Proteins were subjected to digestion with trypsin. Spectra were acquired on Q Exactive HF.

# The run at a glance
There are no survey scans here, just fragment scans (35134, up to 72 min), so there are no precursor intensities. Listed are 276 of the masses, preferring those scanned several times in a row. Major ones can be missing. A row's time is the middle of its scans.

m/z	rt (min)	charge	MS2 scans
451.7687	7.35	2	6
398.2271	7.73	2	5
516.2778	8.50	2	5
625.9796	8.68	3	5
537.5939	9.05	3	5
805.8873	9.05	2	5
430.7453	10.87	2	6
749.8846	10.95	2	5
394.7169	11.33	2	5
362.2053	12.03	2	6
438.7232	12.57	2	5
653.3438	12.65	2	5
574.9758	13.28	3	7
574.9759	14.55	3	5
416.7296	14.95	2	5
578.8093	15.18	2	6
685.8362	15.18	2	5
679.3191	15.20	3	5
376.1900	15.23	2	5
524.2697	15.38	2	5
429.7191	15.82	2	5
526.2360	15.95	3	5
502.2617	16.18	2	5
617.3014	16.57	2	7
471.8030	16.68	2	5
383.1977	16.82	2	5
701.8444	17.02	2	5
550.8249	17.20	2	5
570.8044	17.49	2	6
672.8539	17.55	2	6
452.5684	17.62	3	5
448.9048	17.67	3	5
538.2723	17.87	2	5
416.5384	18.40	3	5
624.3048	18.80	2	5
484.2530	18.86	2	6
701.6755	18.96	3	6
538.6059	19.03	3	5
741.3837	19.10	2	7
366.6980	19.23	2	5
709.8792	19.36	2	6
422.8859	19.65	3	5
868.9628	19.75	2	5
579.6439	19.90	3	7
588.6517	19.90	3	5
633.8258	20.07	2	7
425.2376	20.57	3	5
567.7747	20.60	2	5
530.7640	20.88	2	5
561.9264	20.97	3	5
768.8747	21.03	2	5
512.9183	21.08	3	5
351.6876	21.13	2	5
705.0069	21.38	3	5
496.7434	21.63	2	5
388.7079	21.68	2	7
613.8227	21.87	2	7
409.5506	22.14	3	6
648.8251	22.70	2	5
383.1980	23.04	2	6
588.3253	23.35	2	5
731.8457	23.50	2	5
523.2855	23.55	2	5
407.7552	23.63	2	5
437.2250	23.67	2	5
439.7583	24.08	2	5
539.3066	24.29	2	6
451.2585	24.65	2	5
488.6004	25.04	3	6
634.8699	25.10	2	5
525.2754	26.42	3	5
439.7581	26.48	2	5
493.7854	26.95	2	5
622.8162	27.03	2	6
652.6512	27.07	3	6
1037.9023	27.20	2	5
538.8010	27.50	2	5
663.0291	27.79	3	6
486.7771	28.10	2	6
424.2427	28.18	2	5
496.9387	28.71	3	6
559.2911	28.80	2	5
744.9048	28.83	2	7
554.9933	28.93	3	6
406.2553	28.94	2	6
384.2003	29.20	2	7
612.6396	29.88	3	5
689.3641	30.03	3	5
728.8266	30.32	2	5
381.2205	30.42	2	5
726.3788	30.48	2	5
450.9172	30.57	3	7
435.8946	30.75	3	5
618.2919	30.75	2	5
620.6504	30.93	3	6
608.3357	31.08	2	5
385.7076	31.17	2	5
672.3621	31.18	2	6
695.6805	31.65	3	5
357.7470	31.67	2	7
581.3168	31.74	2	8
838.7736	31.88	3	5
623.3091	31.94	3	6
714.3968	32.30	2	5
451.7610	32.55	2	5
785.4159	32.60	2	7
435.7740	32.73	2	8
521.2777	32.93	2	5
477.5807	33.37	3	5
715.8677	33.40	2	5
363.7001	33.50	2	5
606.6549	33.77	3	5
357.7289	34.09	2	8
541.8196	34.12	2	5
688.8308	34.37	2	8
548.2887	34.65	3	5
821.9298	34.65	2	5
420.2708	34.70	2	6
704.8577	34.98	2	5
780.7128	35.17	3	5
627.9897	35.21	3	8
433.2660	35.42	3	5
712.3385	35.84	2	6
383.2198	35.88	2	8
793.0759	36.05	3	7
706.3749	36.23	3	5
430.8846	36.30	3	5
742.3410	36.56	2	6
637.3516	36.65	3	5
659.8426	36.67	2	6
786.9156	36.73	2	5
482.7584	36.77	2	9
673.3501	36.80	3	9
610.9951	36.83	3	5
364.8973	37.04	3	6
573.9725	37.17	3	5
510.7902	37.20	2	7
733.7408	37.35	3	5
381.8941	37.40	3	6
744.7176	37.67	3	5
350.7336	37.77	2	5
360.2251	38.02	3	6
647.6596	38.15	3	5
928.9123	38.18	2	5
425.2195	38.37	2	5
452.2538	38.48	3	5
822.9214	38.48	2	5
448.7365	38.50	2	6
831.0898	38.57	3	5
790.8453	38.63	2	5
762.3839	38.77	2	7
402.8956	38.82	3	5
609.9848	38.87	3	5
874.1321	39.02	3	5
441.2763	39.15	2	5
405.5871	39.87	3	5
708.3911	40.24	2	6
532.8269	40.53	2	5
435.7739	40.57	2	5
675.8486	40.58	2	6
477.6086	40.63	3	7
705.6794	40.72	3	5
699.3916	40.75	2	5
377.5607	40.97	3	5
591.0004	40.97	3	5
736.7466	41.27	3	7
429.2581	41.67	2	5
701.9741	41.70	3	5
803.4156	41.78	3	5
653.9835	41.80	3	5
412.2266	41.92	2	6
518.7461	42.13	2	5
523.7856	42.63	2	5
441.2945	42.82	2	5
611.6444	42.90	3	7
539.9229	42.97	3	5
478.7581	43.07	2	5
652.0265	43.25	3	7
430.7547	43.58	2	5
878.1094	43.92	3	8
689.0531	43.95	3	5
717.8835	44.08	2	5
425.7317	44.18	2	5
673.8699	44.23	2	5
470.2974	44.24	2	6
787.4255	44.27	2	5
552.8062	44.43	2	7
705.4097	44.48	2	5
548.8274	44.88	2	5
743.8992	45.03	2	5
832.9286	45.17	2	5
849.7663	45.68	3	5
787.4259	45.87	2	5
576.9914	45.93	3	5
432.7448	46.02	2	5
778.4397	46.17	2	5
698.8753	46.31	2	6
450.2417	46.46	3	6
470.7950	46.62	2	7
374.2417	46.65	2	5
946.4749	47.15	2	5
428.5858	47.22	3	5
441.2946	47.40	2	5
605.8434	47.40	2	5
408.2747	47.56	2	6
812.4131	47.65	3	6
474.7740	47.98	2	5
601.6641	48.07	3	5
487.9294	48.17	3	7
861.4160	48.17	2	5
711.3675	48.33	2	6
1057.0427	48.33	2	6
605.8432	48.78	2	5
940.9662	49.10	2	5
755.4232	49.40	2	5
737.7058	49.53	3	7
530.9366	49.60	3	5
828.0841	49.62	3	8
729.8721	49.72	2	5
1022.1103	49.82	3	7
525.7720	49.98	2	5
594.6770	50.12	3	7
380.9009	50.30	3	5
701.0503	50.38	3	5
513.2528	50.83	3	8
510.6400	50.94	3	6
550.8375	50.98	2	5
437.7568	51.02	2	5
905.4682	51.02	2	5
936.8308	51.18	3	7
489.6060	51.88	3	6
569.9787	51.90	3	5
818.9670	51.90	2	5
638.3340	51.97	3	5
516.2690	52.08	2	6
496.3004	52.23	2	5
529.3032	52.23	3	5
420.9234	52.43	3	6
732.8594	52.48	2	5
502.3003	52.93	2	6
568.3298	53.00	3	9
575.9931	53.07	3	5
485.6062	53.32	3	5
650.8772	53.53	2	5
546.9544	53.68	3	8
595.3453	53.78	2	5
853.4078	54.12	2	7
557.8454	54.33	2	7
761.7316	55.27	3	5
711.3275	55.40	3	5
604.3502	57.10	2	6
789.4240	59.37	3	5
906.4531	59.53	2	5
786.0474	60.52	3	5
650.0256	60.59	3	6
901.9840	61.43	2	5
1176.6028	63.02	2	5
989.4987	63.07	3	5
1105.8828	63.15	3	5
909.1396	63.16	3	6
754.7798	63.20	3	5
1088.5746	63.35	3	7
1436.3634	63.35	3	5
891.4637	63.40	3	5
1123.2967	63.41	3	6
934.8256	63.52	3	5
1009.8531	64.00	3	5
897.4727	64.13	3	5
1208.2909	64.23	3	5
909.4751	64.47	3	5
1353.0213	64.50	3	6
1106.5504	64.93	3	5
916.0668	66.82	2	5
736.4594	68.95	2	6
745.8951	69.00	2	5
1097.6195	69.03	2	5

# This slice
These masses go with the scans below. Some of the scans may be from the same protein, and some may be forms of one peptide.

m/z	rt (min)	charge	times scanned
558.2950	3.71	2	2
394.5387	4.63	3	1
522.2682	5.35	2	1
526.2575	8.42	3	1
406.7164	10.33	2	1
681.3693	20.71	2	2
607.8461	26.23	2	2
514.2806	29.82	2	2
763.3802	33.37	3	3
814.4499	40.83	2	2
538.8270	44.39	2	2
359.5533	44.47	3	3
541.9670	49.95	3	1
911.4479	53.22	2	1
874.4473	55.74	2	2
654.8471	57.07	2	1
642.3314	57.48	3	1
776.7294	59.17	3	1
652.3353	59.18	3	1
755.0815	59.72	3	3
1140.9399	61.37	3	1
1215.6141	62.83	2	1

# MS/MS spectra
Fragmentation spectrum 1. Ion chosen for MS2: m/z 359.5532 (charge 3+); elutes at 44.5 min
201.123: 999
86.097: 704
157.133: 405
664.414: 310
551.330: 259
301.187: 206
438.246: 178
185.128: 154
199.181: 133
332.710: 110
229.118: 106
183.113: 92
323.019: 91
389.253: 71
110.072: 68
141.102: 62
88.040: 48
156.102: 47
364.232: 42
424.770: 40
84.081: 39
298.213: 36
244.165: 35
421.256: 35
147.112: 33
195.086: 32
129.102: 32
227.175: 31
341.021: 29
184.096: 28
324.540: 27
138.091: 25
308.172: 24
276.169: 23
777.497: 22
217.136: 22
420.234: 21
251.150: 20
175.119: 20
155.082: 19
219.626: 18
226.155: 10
Suggested sequence: DLALLIHGPK
Probability: 0.99
Peak annotations: Imm-K-NH3 at 84.081, Imm-L/I at 86.097, a1 at 88.040, Imm-H at 110.072, y1-H2O at 129.102, y1 at 147.112, GP internal at 155.082, LA-CO internal at 157.133, LA internal at 185.128, HG internal at 195.086, LL-CO internal at 199.181, a2 at 201.123, y4++ at 219.626, y2-H2O at 226.155, LL internal at 227.175, b2 at 229.118, y2 at 244.165, IH internal at 251.150, y5++ at 276.169, LAL internal at 298.213, y3 at 301.187, IHG internal at 308.172, y6++ at 332.710, LIH internal at 364.232, y7++ at 389.253, y4-H2O at 420.234, LIHG internal at 421.256, y8++ at 424.770, y4 at 438.246, y5 at 551.330, y6 at 664.414, y7 at 777.497

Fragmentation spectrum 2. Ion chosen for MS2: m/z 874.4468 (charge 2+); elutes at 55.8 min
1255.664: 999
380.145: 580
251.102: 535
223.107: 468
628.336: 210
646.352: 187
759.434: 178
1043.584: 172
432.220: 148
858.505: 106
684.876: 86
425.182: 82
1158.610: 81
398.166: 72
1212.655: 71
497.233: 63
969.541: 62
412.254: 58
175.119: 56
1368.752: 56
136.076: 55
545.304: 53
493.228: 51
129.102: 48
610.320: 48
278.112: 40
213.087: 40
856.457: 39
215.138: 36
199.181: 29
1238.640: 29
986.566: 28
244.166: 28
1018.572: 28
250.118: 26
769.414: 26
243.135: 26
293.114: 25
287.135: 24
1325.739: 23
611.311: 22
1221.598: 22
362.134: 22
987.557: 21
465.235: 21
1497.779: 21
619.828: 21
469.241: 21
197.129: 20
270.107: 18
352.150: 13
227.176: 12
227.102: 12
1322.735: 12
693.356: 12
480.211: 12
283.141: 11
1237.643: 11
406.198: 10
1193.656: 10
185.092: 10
Suggested sequence: SYELPDGQVITIGGE[Methyl]R
Probability: 0.80
Peak annotations: Imm-Y at 136.076, y1 at 175.119, PD-CO internal at 185.092, IT-H2O internal at 197.129, PD internal at 213.087, IT internal at 215.138, a2 at 223.107, EL internal at 243.135, b2 at 251.102, PDG internal at 270.107, YE internal at 293.114, a3 at 352.150, b3-H2O at 362.134, b3 at 380.145, PDGQ internal at 398.166, YEL internal at 406.198, y4 at 432.220, a4 at 465.235, b4 at 493.228, PDGQV internal at 497.233, y5 at 545.304, PDGQVI internal at 610.320, y12-NH3++ at 619.828, y12++ at 628.336, y6 at 646.352, y13++ at 684.876, y7 at 759.434, y8 at 858.505, y9-NH3 at 969.541, y9 at 986.566, y10 at 1043.584, y11 at 1158.610, y12-H2O at 1237.643, y12-NH3 at 1238.640, y12 at 1255.664, y13 at 1368.752, y14 at 1497.779

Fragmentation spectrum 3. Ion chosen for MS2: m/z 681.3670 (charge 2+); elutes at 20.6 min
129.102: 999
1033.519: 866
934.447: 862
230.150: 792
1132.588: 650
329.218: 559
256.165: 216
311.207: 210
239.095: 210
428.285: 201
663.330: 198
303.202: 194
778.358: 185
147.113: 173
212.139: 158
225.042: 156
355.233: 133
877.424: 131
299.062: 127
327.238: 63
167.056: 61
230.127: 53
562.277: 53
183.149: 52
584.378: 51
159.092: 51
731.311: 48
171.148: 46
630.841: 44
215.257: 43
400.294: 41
Suggested sequence: not identified

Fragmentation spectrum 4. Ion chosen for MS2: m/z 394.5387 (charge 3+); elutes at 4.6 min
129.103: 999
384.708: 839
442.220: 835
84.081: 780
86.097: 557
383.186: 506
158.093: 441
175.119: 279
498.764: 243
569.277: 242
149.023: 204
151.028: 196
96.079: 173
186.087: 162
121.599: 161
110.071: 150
Suggested sequence: NALDAKEQHR
Probability: 0.99
Peak annotations: Imm-K-NH3 at 84.081, Imm-L/I at 86.097, Imm-H at 110.071, a2 at 158.093, y1 at 175.119, b2 at 186.087, y6++ at 384.708, y7++ at 442.220, y8++ at 498.764, y4 at 569.277

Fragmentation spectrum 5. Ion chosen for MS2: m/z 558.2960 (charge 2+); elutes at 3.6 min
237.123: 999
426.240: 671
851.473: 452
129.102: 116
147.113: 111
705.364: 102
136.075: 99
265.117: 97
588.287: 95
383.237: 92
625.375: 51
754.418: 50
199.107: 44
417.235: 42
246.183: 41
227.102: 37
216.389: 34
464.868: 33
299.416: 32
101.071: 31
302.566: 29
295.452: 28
Suggested sequence: TYPENKHVK
Probability: 0.99
Peak annotations: y1-H2O at 129.102, Imm-Y at 136.075, y1 at 147.113, PE-CO internal at 199.107, PE internal at 227.102, a2 at 237.123, y2 at 246.183, b2 at 265.117, y3 at 383.237, y7-H2O++ at 417.235, y7++ at 426.240, y5 at 625.375, PENKHV internal at 705.364, y6 at 754.418, y7 at 851.473

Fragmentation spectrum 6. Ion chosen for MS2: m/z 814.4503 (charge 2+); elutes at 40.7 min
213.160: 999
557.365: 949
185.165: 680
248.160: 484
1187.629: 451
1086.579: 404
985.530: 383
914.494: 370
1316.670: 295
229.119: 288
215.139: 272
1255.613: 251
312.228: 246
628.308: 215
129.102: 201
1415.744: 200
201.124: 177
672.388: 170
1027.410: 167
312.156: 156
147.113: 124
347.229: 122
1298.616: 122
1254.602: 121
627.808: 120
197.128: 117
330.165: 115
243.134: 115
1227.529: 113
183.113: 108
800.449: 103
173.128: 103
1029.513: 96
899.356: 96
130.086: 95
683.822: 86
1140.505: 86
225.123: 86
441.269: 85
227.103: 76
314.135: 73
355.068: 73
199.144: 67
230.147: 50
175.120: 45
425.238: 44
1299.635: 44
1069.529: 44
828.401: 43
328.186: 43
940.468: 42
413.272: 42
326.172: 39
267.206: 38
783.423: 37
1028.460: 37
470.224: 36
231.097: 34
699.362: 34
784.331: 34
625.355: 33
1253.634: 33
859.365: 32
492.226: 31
Suggested sequence: LVVETTANQDPLVTK
Probability: 0.99
Peak annotations: y1-H2O at 129.102, y1-NH3 at 130.086, y1 at 147.113, VT-CO internal at 173.128, VT-H2O internal at 183.113, a2 at 185.165, VV internal at 199.144, VT internal at 201.124, b2 at 213.160, VE internal at 229.119, y2-H2O at 230.147, ET internal at 231.097, y2 at 248.160, VET-H2O internal at 312.156, b3 at 312.228, DPL internal at 326.172, VVE internal at 328.186, VET internal at 330.165, y3 at 347.229, DPLV internal at 425.238, b4 at 441.269, y5 at 557.365, b6-H2O at 625.355, y6 at 672.388, y13-H2O++ at 699.362, y7-NH3 at 783.423, y7 at 800.449, y8 at 914.494, y9 at 985.530, y10 at 1086.579, y11 at 1187.629, y12-NH3 at 1299.635, y12 at 1316.670, y13 at 1415.744

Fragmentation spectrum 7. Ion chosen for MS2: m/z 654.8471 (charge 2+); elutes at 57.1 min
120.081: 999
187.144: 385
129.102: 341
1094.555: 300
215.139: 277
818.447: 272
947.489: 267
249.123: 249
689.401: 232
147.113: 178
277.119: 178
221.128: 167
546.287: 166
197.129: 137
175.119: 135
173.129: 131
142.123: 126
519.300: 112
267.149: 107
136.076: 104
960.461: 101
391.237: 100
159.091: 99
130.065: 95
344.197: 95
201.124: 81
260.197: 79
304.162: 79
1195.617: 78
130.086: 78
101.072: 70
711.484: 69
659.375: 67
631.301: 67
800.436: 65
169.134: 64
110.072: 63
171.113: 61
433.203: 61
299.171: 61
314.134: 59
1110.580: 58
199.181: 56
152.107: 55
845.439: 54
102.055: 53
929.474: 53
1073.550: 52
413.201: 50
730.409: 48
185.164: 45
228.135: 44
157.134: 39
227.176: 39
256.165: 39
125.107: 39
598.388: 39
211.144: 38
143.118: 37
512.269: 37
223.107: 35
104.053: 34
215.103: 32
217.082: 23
Suggested sequence: unassigned

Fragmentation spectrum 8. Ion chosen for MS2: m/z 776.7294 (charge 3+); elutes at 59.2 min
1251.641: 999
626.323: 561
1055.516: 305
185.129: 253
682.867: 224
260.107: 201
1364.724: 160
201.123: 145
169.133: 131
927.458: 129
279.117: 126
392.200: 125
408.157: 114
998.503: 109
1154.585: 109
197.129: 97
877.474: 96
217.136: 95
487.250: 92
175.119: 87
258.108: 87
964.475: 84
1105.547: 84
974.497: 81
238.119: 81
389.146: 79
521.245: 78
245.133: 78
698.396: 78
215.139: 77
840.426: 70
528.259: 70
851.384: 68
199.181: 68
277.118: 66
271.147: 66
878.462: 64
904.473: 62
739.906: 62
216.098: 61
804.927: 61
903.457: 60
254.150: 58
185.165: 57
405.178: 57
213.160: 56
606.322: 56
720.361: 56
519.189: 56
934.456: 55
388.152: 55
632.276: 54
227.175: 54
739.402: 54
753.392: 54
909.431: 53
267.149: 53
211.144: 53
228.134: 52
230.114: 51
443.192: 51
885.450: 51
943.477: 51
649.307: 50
Suggested sequence: LAMQEFMILPVGASSFKEAMK
Probability: 0.99
Peak annotations: PV-CO internal at 169.133, b2 at 185.129, PV internal at 197.129, IL-CO internal at 199.181, LP internal at 211.144, GAS internal at 216.098, MI-CO internal at 217.136, IL internal at 227.175, VGA internal at 228.134, QE-CO internal at 230.114, MI internal at 245.133, PVG internal at 254.150, QE internal at 258.108, MQ internal at 260.107, EF internal at 277.118, FM internal at 279.117, MQE internal at 389.146, FMI internal at 392.200, QEF internal at 405.178, EFM internal at 408.157, EFMI internal at 521.245, y10++ at 528.259, y5 at 606.322, y12++ at 626.323, y13++ at 682.867, y14++ at 739.402, y14++ isotope at 739.906, y6 at 753.392, y15++ at 804.927, y7 at 840.426, b7 at 851.384, y16++ at 878.462, y8 at 927.458, y17-NH3++ at 934.456, b8 at 964.475, y9 at 998.503, y10 at 1055.516, y11 at 1154.585, y12 at 1251.641, y13 at 1364.724

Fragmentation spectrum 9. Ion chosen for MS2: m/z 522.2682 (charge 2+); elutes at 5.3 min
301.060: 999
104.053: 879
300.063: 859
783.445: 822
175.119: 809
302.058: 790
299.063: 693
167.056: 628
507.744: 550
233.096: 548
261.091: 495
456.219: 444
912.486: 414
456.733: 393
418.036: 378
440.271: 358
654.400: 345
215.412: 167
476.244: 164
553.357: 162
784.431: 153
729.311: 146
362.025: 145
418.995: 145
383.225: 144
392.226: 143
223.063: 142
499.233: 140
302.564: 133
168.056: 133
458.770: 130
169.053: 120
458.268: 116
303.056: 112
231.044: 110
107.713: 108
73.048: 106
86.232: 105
Suggested sequence: MEETLHKR
Probability: 0.99
Peak annotations: Imm-M at 104.053, y1 at 175.119, a2 at 233.096, b2 at 261.091, y6-H2O++ at 383.225, y6++ at 392.226, y3 at 440.271, y4 at 553.357, y5 at 654.400, y6 at 783.445, y7 at 912.486

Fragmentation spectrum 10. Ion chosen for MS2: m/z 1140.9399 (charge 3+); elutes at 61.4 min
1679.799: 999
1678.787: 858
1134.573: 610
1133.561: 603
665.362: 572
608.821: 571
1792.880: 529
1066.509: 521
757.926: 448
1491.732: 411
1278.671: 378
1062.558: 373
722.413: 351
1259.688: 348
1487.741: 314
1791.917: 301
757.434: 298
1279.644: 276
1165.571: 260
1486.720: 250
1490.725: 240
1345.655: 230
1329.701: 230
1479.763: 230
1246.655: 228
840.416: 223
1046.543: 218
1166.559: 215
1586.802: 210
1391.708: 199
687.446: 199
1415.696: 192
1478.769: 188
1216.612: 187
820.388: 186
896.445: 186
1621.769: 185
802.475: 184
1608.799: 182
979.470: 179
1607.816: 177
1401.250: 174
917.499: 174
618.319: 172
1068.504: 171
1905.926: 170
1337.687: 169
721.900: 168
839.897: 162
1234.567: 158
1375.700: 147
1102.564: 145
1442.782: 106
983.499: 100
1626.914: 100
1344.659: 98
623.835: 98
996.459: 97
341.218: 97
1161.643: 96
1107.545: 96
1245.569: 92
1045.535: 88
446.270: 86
Suggested sequence: VLQNYKNLQDIIAILGMDELSEDDKLTVAR with an M+3 precursor
Probability: 0.99
Peak annotations: b3 at 341.218, y4 at 446.270, b10++ at 608.821, b5 at 618.319, y11++ at 623.835, b11++ at 665.362, y6 at 687.446, b12++ at 721.900, y7 at 802.475, y15++ at 839.897, y16++ at 896.445, y8 at 917.499, y9 at 1046.543, y10 at 1133.561, y10 isotope at 1134.573, b10 at 1216.612, y11 at 1246.655, b11 at 1329.701, y12 at 1375.700, b12 at 1442.782, y13 at 1490.725, y13 isotope at 1491.732, b28++ at 1586.802, y14 at 1621.769, b14 at 1626.914, y15 at 1678.787, y15 isotope at 1679.799

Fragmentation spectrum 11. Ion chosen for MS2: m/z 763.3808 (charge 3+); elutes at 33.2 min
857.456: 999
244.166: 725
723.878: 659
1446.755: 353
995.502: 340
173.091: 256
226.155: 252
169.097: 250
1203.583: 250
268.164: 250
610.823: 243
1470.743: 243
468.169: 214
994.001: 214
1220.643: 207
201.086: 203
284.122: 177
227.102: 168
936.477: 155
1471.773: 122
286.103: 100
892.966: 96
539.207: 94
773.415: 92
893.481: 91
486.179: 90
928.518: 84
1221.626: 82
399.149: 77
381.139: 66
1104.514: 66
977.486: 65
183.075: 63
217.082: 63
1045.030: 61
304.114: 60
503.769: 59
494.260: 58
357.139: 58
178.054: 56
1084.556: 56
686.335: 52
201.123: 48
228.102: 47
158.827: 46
Suggested sequence: EATDSAPAVPEPKPEPEAEVPK
Probability: 0.90
Peak annotations: AP internal at 169.097, a2 at 173.091, b2-H2O at 183.075, b2 at 201.086, TD internal at 217.082, y2-H2O at 226.155, PE internal at 227.102, y2 at 244.166, PAV internal at 268.164, b3-H2O at 284.122, TDS-H2O internal at 286.103, TDS internal at 304.114, b4-H2O at 399.149, b5-H2O at 486.179, PAVPE internal at 494.260, y11++ at 610.823, y13++ at 723.878, y14++ at 773.415, y16++ at 857.456, y17++ at 892.966, y18++ at 936.477, y9-H2O at 977.486, y19++ at 994.001, y9 at 995.502, y11 at 1220.643, y13 at 1446.755

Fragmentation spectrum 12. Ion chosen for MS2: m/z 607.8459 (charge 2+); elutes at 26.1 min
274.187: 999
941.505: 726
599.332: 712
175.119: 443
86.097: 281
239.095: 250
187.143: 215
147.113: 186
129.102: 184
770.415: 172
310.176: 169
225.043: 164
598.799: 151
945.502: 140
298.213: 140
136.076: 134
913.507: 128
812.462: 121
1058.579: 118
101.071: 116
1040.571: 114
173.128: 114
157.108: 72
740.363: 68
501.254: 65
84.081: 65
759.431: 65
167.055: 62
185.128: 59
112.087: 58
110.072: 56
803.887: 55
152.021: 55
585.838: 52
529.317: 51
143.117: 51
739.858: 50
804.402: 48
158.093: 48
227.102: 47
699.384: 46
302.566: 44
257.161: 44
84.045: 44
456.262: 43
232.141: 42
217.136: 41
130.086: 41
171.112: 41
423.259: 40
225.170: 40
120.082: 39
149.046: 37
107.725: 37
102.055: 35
Suggested sequence: RIGEATALEVR
Probability: 0.99
Peak annotations: Imm-E-H2O at 84.045, Imm-L/I at 86.097, Imm-E at 102.055, Imm-R-NH3 at 112.087, IG-CO internal at 143.117, y1-H2O at 157.108, y1-NH3 at 158.093, IG internal at 171.112, y1 at 175.119, AL internal at 185.128, y2-NH3 at 257.161, y2 at 274.187, b4 at 456.262, parent-NH3++ at 599.332, b7 at 699.384, y7 at 759.431, b8 at 812.462, a9 at 913.507, b9 at 941.505, y9 at 945.502, b10 at 1040.571, y10 at 1058.579

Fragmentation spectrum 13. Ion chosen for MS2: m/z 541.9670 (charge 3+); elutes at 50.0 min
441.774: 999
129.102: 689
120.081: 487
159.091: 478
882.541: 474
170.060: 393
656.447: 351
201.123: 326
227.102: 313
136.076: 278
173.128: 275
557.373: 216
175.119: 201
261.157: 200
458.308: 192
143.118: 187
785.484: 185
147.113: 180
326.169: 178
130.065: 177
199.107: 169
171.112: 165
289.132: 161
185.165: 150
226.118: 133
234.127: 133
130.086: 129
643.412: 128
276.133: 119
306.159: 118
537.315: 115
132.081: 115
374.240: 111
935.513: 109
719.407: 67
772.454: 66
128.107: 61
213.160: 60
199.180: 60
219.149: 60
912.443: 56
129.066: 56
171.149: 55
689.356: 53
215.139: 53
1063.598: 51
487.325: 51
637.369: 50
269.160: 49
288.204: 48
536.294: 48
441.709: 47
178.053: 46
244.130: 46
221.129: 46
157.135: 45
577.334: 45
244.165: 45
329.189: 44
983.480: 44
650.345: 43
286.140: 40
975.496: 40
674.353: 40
Suggested sequence: WFQVKYEGVILNK
Probability: 0.99
Peak annotations: Imm-F at 120.081, y1-H2O at 129.102, y1-NH3 at 130.086, Imm-Y at 136.076, y1 at 147.113, Imm-W at 159.091, y2-NH3 at 244.130, y4++ at 244.165, y2 at 261.157, EGV internal at 286.140, a2 at 306.159, y3 at 374.240, y4 at 487.325, parent-NH3+++ at 536.294, y6 at 643.412, y12++ at 719.407, y7 at 772.454, y8 at 935.513

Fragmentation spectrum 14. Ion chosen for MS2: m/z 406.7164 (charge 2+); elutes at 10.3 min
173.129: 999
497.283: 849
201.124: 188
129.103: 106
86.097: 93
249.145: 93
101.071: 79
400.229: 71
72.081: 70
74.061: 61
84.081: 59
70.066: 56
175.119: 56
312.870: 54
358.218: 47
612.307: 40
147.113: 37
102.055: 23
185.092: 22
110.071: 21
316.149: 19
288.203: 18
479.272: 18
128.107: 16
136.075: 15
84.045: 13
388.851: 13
Suggested sequence: TVDPPQR
Probability: 0.95
Peak annotations: Imm-P at 70.066, Imm-V at 72.081, a1 at 74.061, Imm-Q-NH3 at 84.045, Imm-Q at 101.071, a2 at 173.129, y1 at 175.119, b2 at 201.124, y4++ at 249.145, b3 at 316.149, y3 at 400.229, y4-H2O at 479.272, y4 at 497.283, y5 at 612.307

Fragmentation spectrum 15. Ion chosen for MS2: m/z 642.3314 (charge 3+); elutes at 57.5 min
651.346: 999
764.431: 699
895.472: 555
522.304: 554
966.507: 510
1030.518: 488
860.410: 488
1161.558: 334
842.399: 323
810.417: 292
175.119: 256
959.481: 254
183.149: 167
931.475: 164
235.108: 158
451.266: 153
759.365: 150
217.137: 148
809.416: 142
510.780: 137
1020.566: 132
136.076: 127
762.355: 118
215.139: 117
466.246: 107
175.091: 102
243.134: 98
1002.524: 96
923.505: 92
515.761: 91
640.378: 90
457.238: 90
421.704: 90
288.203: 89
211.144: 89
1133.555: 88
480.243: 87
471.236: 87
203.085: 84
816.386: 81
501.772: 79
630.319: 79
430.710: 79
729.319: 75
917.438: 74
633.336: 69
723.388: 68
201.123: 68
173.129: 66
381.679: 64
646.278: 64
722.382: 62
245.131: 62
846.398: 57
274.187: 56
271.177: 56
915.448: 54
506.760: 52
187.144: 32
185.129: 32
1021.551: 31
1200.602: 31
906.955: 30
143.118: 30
Suggested sequence: LTGRSDETVAMIEAYLR
Probability: 0.99
Peak annotations: Imm-Y at 136.076, TV-CO internal at 173.129, AM-CO internal at 175.091, y1 at 175.119, a2 at 187.144, TV internal at 201.123, AM internal at 203.085, b2 at 215.139, MI-CO internal at 217.137, AY internal at 235.108, IE internal at 243.134, MI internal at 245.131, y2-NH3 at 271.177, y2 at 288.203, b8-H2O++ at 421.704, b8++ at 430.710, y3 at 451.266, b9-H2O++ at 471.236, b9++ at 480.243, b10-H2O++ at 506.760, b10++ at 515.761, y4 at 522.304, b6 at 630.319, y5-H2O at 633.336, y5 at 651.346, b7 at 759.365, y6 at 764.431, b8-H2O at 842.399, b8 at 860.410, y7 at 895.472, b9 at 959.481, y8 at 966.507, a10 at 1002.524, b10 at 1030.518, b11 at 1161.558

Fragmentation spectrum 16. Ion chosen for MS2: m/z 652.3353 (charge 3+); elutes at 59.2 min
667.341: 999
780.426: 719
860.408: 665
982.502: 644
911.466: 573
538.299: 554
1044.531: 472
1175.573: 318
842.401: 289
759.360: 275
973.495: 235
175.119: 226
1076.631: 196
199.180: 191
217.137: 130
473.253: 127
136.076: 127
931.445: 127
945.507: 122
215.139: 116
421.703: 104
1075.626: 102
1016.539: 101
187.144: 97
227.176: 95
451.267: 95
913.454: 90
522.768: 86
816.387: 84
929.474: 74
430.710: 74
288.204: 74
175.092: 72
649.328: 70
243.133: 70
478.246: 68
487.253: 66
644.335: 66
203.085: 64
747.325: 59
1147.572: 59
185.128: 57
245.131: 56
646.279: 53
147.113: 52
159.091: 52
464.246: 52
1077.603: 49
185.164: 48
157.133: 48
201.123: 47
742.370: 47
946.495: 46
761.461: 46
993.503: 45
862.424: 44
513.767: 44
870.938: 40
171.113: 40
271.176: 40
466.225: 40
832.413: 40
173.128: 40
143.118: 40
Suggested sequence: none found

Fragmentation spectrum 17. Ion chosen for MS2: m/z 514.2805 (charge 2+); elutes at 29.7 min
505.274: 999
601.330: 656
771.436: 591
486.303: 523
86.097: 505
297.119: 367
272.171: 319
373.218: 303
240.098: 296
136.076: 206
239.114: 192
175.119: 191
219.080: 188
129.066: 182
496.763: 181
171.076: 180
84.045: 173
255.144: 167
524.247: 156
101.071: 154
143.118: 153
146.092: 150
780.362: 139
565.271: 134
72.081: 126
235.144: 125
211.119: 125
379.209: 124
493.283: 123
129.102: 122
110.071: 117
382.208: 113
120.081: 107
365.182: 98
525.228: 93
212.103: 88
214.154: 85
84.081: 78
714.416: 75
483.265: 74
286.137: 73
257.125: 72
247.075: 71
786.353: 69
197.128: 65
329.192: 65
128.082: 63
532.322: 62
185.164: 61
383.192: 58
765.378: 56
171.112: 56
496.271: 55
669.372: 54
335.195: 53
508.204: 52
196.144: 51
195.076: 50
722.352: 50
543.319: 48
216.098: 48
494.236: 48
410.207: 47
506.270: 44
Suggested sequence: QQGLDITPR
Probability: 0.99
Peak annotations: Imm-Q-NH3 at 84.045, Imm-L/I at 86.097, a1 at 101.071, GL-CO internal at 143.118, GL internal at 171.112, y1 at 175.119, y4-NH3++ at 235.144, b2-H2O at 239.114, b2-NH3 at 240.098, y2-NH3 at 255.144, b2 at 257.125, y2 at 272.171, GLD internal at 286.137, b3-NH3 at 297.119, y3 at 373.218, b4-NH3 at 410.207, y4 at 486.303, parent-H2O++ at 505.274, b5-H2O at 524.247, b5-NH3 at 525.228, y5 at 601.330, y6 at 714.416, y7 at 771.436

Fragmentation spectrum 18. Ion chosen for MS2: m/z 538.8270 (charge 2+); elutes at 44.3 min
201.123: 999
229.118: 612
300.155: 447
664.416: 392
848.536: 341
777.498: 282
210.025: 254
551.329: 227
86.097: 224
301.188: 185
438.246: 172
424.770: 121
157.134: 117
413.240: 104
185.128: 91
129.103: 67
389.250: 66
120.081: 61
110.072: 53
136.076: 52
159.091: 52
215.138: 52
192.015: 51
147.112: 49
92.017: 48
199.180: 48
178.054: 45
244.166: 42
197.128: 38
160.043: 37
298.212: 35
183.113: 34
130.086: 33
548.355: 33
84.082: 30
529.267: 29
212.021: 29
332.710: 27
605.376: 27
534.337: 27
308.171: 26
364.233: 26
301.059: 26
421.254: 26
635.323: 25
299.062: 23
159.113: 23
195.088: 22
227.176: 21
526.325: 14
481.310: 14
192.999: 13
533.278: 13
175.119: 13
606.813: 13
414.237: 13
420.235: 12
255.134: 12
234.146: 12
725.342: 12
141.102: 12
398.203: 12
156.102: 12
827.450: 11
The same neutral mass as scan 1, in a different charge state and at about the same time. Shared peaks include scan 1's y3, y4, y5, y6, y6++, y7, y7++ and y8++.
Suggested sequence: DLALLIHGPK
Probability: 0.99
Peak annotations: Imm-K-NH3 at 84.082, Imm-L/I at 86.097, Imm-H at 110.072, y1-H2O at 129.103, y1-NH3 at 130.086, y1 at 147.112, LA-CO internal at 157.134, LA internal at 185.128, HG internal at 195.088, LL-CO internal at 199.180, a2 at 201.123, LL internal at 227.176, b2 at 229.118, y2 at 244.166, LAL internal at 298.212, b3 at 300.155, y3 at 301.188, IHG internal at 308.171, y6++ at 332.710, LIH internal at 364.233, y7++ at 389.250, b4 at 413.240, y4-H2O at 420.235, LIHG internal at 421.254, y8++ at 424.770, y4 at 438.246, y9++ at 481.310, b5 at 526.325, y5 at 551.329, y6 at 664.416, y7 at 777.498, y8 at 848.536

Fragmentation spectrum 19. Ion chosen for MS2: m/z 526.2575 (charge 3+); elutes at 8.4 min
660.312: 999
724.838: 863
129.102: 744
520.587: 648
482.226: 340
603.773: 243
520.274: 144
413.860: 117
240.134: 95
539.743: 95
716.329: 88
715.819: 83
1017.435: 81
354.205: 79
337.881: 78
Suggested sequence: KEIQDETDRETGR
Probability: 0.90
Peak annotations: b2-H2O at 240.134, b3-NH3 at 354.205, y8++ at 482.226, parent-NH3+++ at 520.587, y9++ at 539.743, y10++ at 603.773, y11++ at 660.312, y6-NH3 at 716.329, y12++ at 724.838

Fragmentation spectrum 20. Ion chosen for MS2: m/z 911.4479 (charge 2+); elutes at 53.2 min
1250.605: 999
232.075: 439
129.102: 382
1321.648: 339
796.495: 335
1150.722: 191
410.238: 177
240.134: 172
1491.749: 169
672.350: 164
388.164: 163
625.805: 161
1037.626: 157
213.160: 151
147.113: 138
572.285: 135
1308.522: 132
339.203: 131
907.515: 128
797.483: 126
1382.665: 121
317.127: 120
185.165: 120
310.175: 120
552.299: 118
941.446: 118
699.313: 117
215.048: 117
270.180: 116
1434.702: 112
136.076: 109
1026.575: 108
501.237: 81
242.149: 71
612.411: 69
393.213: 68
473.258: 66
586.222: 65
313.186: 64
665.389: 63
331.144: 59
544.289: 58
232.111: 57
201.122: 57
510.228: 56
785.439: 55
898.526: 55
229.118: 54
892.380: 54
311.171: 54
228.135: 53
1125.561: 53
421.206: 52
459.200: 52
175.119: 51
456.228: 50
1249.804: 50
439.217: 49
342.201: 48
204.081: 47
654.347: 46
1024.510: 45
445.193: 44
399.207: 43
Suggested sequence: AC[Carbamidomethyl]VGLAPENNMILEYK
Probability: 0.99
Peak annotations: y1-H2O at 129.102, Imm-Y at 136.076, y1 at 147.113, a2 at 204.081, b2 at 232.075, GLA internal at 242.149, VGL internal at 270.180, y2 at 310.175, C[Carbamidomethyl]VG internal at 317.127, b3 at 331.144, GLAP internal at 339.203, b4 at 388.164, y3-H2O at 421.206, y3 at 439.217, a6 at 544.289, y4 at 552.299, b6 at 572.285, y10++ at 625.805, y5 at 665.389, PENNMI internal at 699.313, y8 at 1024.510, y10 at 1250.605, y11 at 1321.648, y13 at 1491.749

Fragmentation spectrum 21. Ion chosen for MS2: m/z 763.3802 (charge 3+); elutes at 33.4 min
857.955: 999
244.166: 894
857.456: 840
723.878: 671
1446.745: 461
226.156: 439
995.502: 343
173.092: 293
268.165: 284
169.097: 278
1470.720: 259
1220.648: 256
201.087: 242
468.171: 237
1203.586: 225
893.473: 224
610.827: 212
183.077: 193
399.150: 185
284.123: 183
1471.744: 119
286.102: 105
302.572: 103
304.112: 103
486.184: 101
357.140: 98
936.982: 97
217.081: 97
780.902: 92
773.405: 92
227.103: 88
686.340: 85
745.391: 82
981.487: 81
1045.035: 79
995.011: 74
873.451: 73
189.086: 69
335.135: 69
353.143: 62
The same precursor as scan 11 and at about the same time. The peaks in common include scan 11's y2, y9, y11, y11++, y13, y13++, y14++ and y16++.
Suggested sequence: EATDSAPAVPEPKPEPEAEVPK
Probability: 0.90
Peak annotations: AP internal at 169.097, a2 at 173.092, b2-H2O at 183.077, TD-CO internal at 189.086, b2 at 201.087, TD internal at 217.081, y2-H2O at 226.156, PE internal at 227.103, y2 at 244.166, PAV internal at 268.165, b3-H2O at 284.123, TDS-H2O internal at 286.102, TDS internal at 304.112, b4-H2O at 399.150, b5-H2O at 486.184, y11++ at 610.827, y13++ at 723.878, y14++ at 773.405, y16++ at 857.456, y16++ isotope at 857.955, y9 at 995.502, y11 at 1220.648, y13 at 1446.745

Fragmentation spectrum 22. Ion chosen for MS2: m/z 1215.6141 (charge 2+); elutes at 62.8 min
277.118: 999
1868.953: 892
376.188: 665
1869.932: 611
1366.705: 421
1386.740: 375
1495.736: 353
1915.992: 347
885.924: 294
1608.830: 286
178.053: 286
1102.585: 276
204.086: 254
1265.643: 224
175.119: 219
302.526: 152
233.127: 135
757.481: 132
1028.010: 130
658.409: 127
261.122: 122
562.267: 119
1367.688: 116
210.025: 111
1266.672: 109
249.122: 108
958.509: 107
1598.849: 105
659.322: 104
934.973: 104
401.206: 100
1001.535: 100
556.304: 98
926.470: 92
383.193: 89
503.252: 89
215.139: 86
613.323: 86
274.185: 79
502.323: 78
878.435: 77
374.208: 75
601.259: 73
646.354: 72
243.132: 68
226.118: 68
Suggested sequence: FEVWPYLETYTEDVGVELIK
Probability: 0.99
Peak annotations: LE-CO internal at 215.139, PY-CO internal at 233.127, LE internal at 243.132, a2 at 249.122, PY internal at 261.122, b2 at 277.118, PYL internal at 374.208, b3 at 376.188, y4 at 502.323, b4 at 562.267, y6 at 658.409, b5 at 659.322, y7 at 757.481, y16-NH3++ at 926.470, y16++ at 934.973, y9 at 1001.535, y17++ at 1028.010, y10 at 1102.585, y11 at 1265.643, y12 at 1366.705, y13 at 1495.736, y14 at 1608.830, y16 at 1868.953

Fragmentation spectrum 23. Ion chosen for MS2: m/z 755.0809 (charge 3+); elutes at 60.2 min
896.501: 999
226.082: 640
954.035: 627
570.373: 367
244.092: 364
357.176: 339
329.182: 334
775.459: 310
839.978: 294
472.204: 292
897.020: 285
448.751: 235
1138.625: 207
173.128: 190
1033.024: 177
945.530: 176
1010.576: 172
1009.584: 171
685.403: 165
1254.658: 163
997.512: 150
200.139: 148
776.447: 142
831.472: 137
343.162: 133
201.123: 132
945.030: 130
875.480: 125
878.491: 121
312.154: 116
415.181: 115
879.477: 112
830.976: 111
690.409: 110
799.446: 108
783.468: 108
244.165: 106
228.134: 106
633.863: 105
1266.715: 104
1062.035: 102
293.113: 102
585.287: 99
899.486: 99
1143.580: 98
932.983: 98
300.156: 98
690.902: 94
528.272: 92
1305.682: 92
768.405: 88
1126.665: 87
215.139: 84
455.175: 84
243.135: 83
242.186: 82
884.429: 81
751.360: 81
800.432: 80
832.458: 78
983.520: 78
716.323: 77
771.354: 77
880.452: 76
Suggested sequence: [Acetyl]-SNIDIEGILKELPNDGRIPK
Probability: 0.99
Peak annotations: NI-CO internal at 200.139, IE-CO internal at 215.139, b2-H2O at 226.082, NI internal at 228.134, LK internal at 242.186, IE internal at 243.135, b2 at 244.092, y2 at 244.165, IEG internal at 300.156, a3 at 329.182, NID internal at 343.162, b3 at 357.176, DIEG internal at 415.181, y8++ at 448.751, b4-NH3 at 455.175, b4 at 472.204, y5 at 570.373, b5 at 585.287, y11++ at 633.863, y6 at 685.403, y12++ at 690.409, b7 at 771.354, y14++ at 775.459, y7 at 799.446, y15-H2O++ at 830.976, y15-NH3++ at 831.472, y15++ at 839.978, y8-H2O at 878.491, y8-NH3 at 879.477, b8 at 884.429, y8 at 896.501, y17-H2O++ at 945.030, y17-NH3++ at 945.530, y17++ at 954.035, b9 at 997.512, y9 at 1009.584, y18++ at 1010.576, y10 at 1138.625, b11 at 1254.658, y11 at 1266.715

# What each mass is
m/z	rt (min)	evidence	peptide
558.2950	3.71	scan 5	TYPENKHVK
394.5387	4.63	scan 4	NALDAKEQHR
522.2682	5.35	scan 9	MEETLHKR
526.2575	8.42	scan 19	KEIQDETDRETGR
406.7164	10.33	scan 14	TVDPPQR
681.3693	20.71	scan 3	no label
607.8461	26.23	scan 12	RIGEATALEVR
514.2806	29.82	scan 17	QQGLDITPR
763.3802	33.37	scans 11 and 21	EATDSAPAVPEPKPEPEAEVPK
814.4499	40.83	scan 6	LVVETTANQDPLVTK
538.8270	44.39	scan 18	DLALLIHGPK
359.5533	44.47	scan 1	DLALLIHGPK
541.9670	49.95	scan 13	WFQVKYEGVILNK
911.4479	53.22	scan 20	AC[Carbamidomethyl]VGLAPENNMILEYK
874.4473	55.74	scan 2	SYELPDGQVITIGGE[Methyl]R (uncertain)
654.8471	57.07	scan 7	no label
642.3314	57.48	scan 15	LTGRSDETVAMIEAYLR
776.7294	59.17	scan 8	LAMQEFMILPVGASSFKEAMK
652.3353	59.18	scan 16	no label
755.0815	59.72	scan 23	[Acetyl]-SNIDIEGILKELPNDGRIPK
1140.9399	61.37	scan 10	VLQNYKNLQDIIAILGMDELSEDDKLTVAR with an M+3 precursor
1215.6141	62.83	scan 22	FEVWPYLETYTEDVGVELIK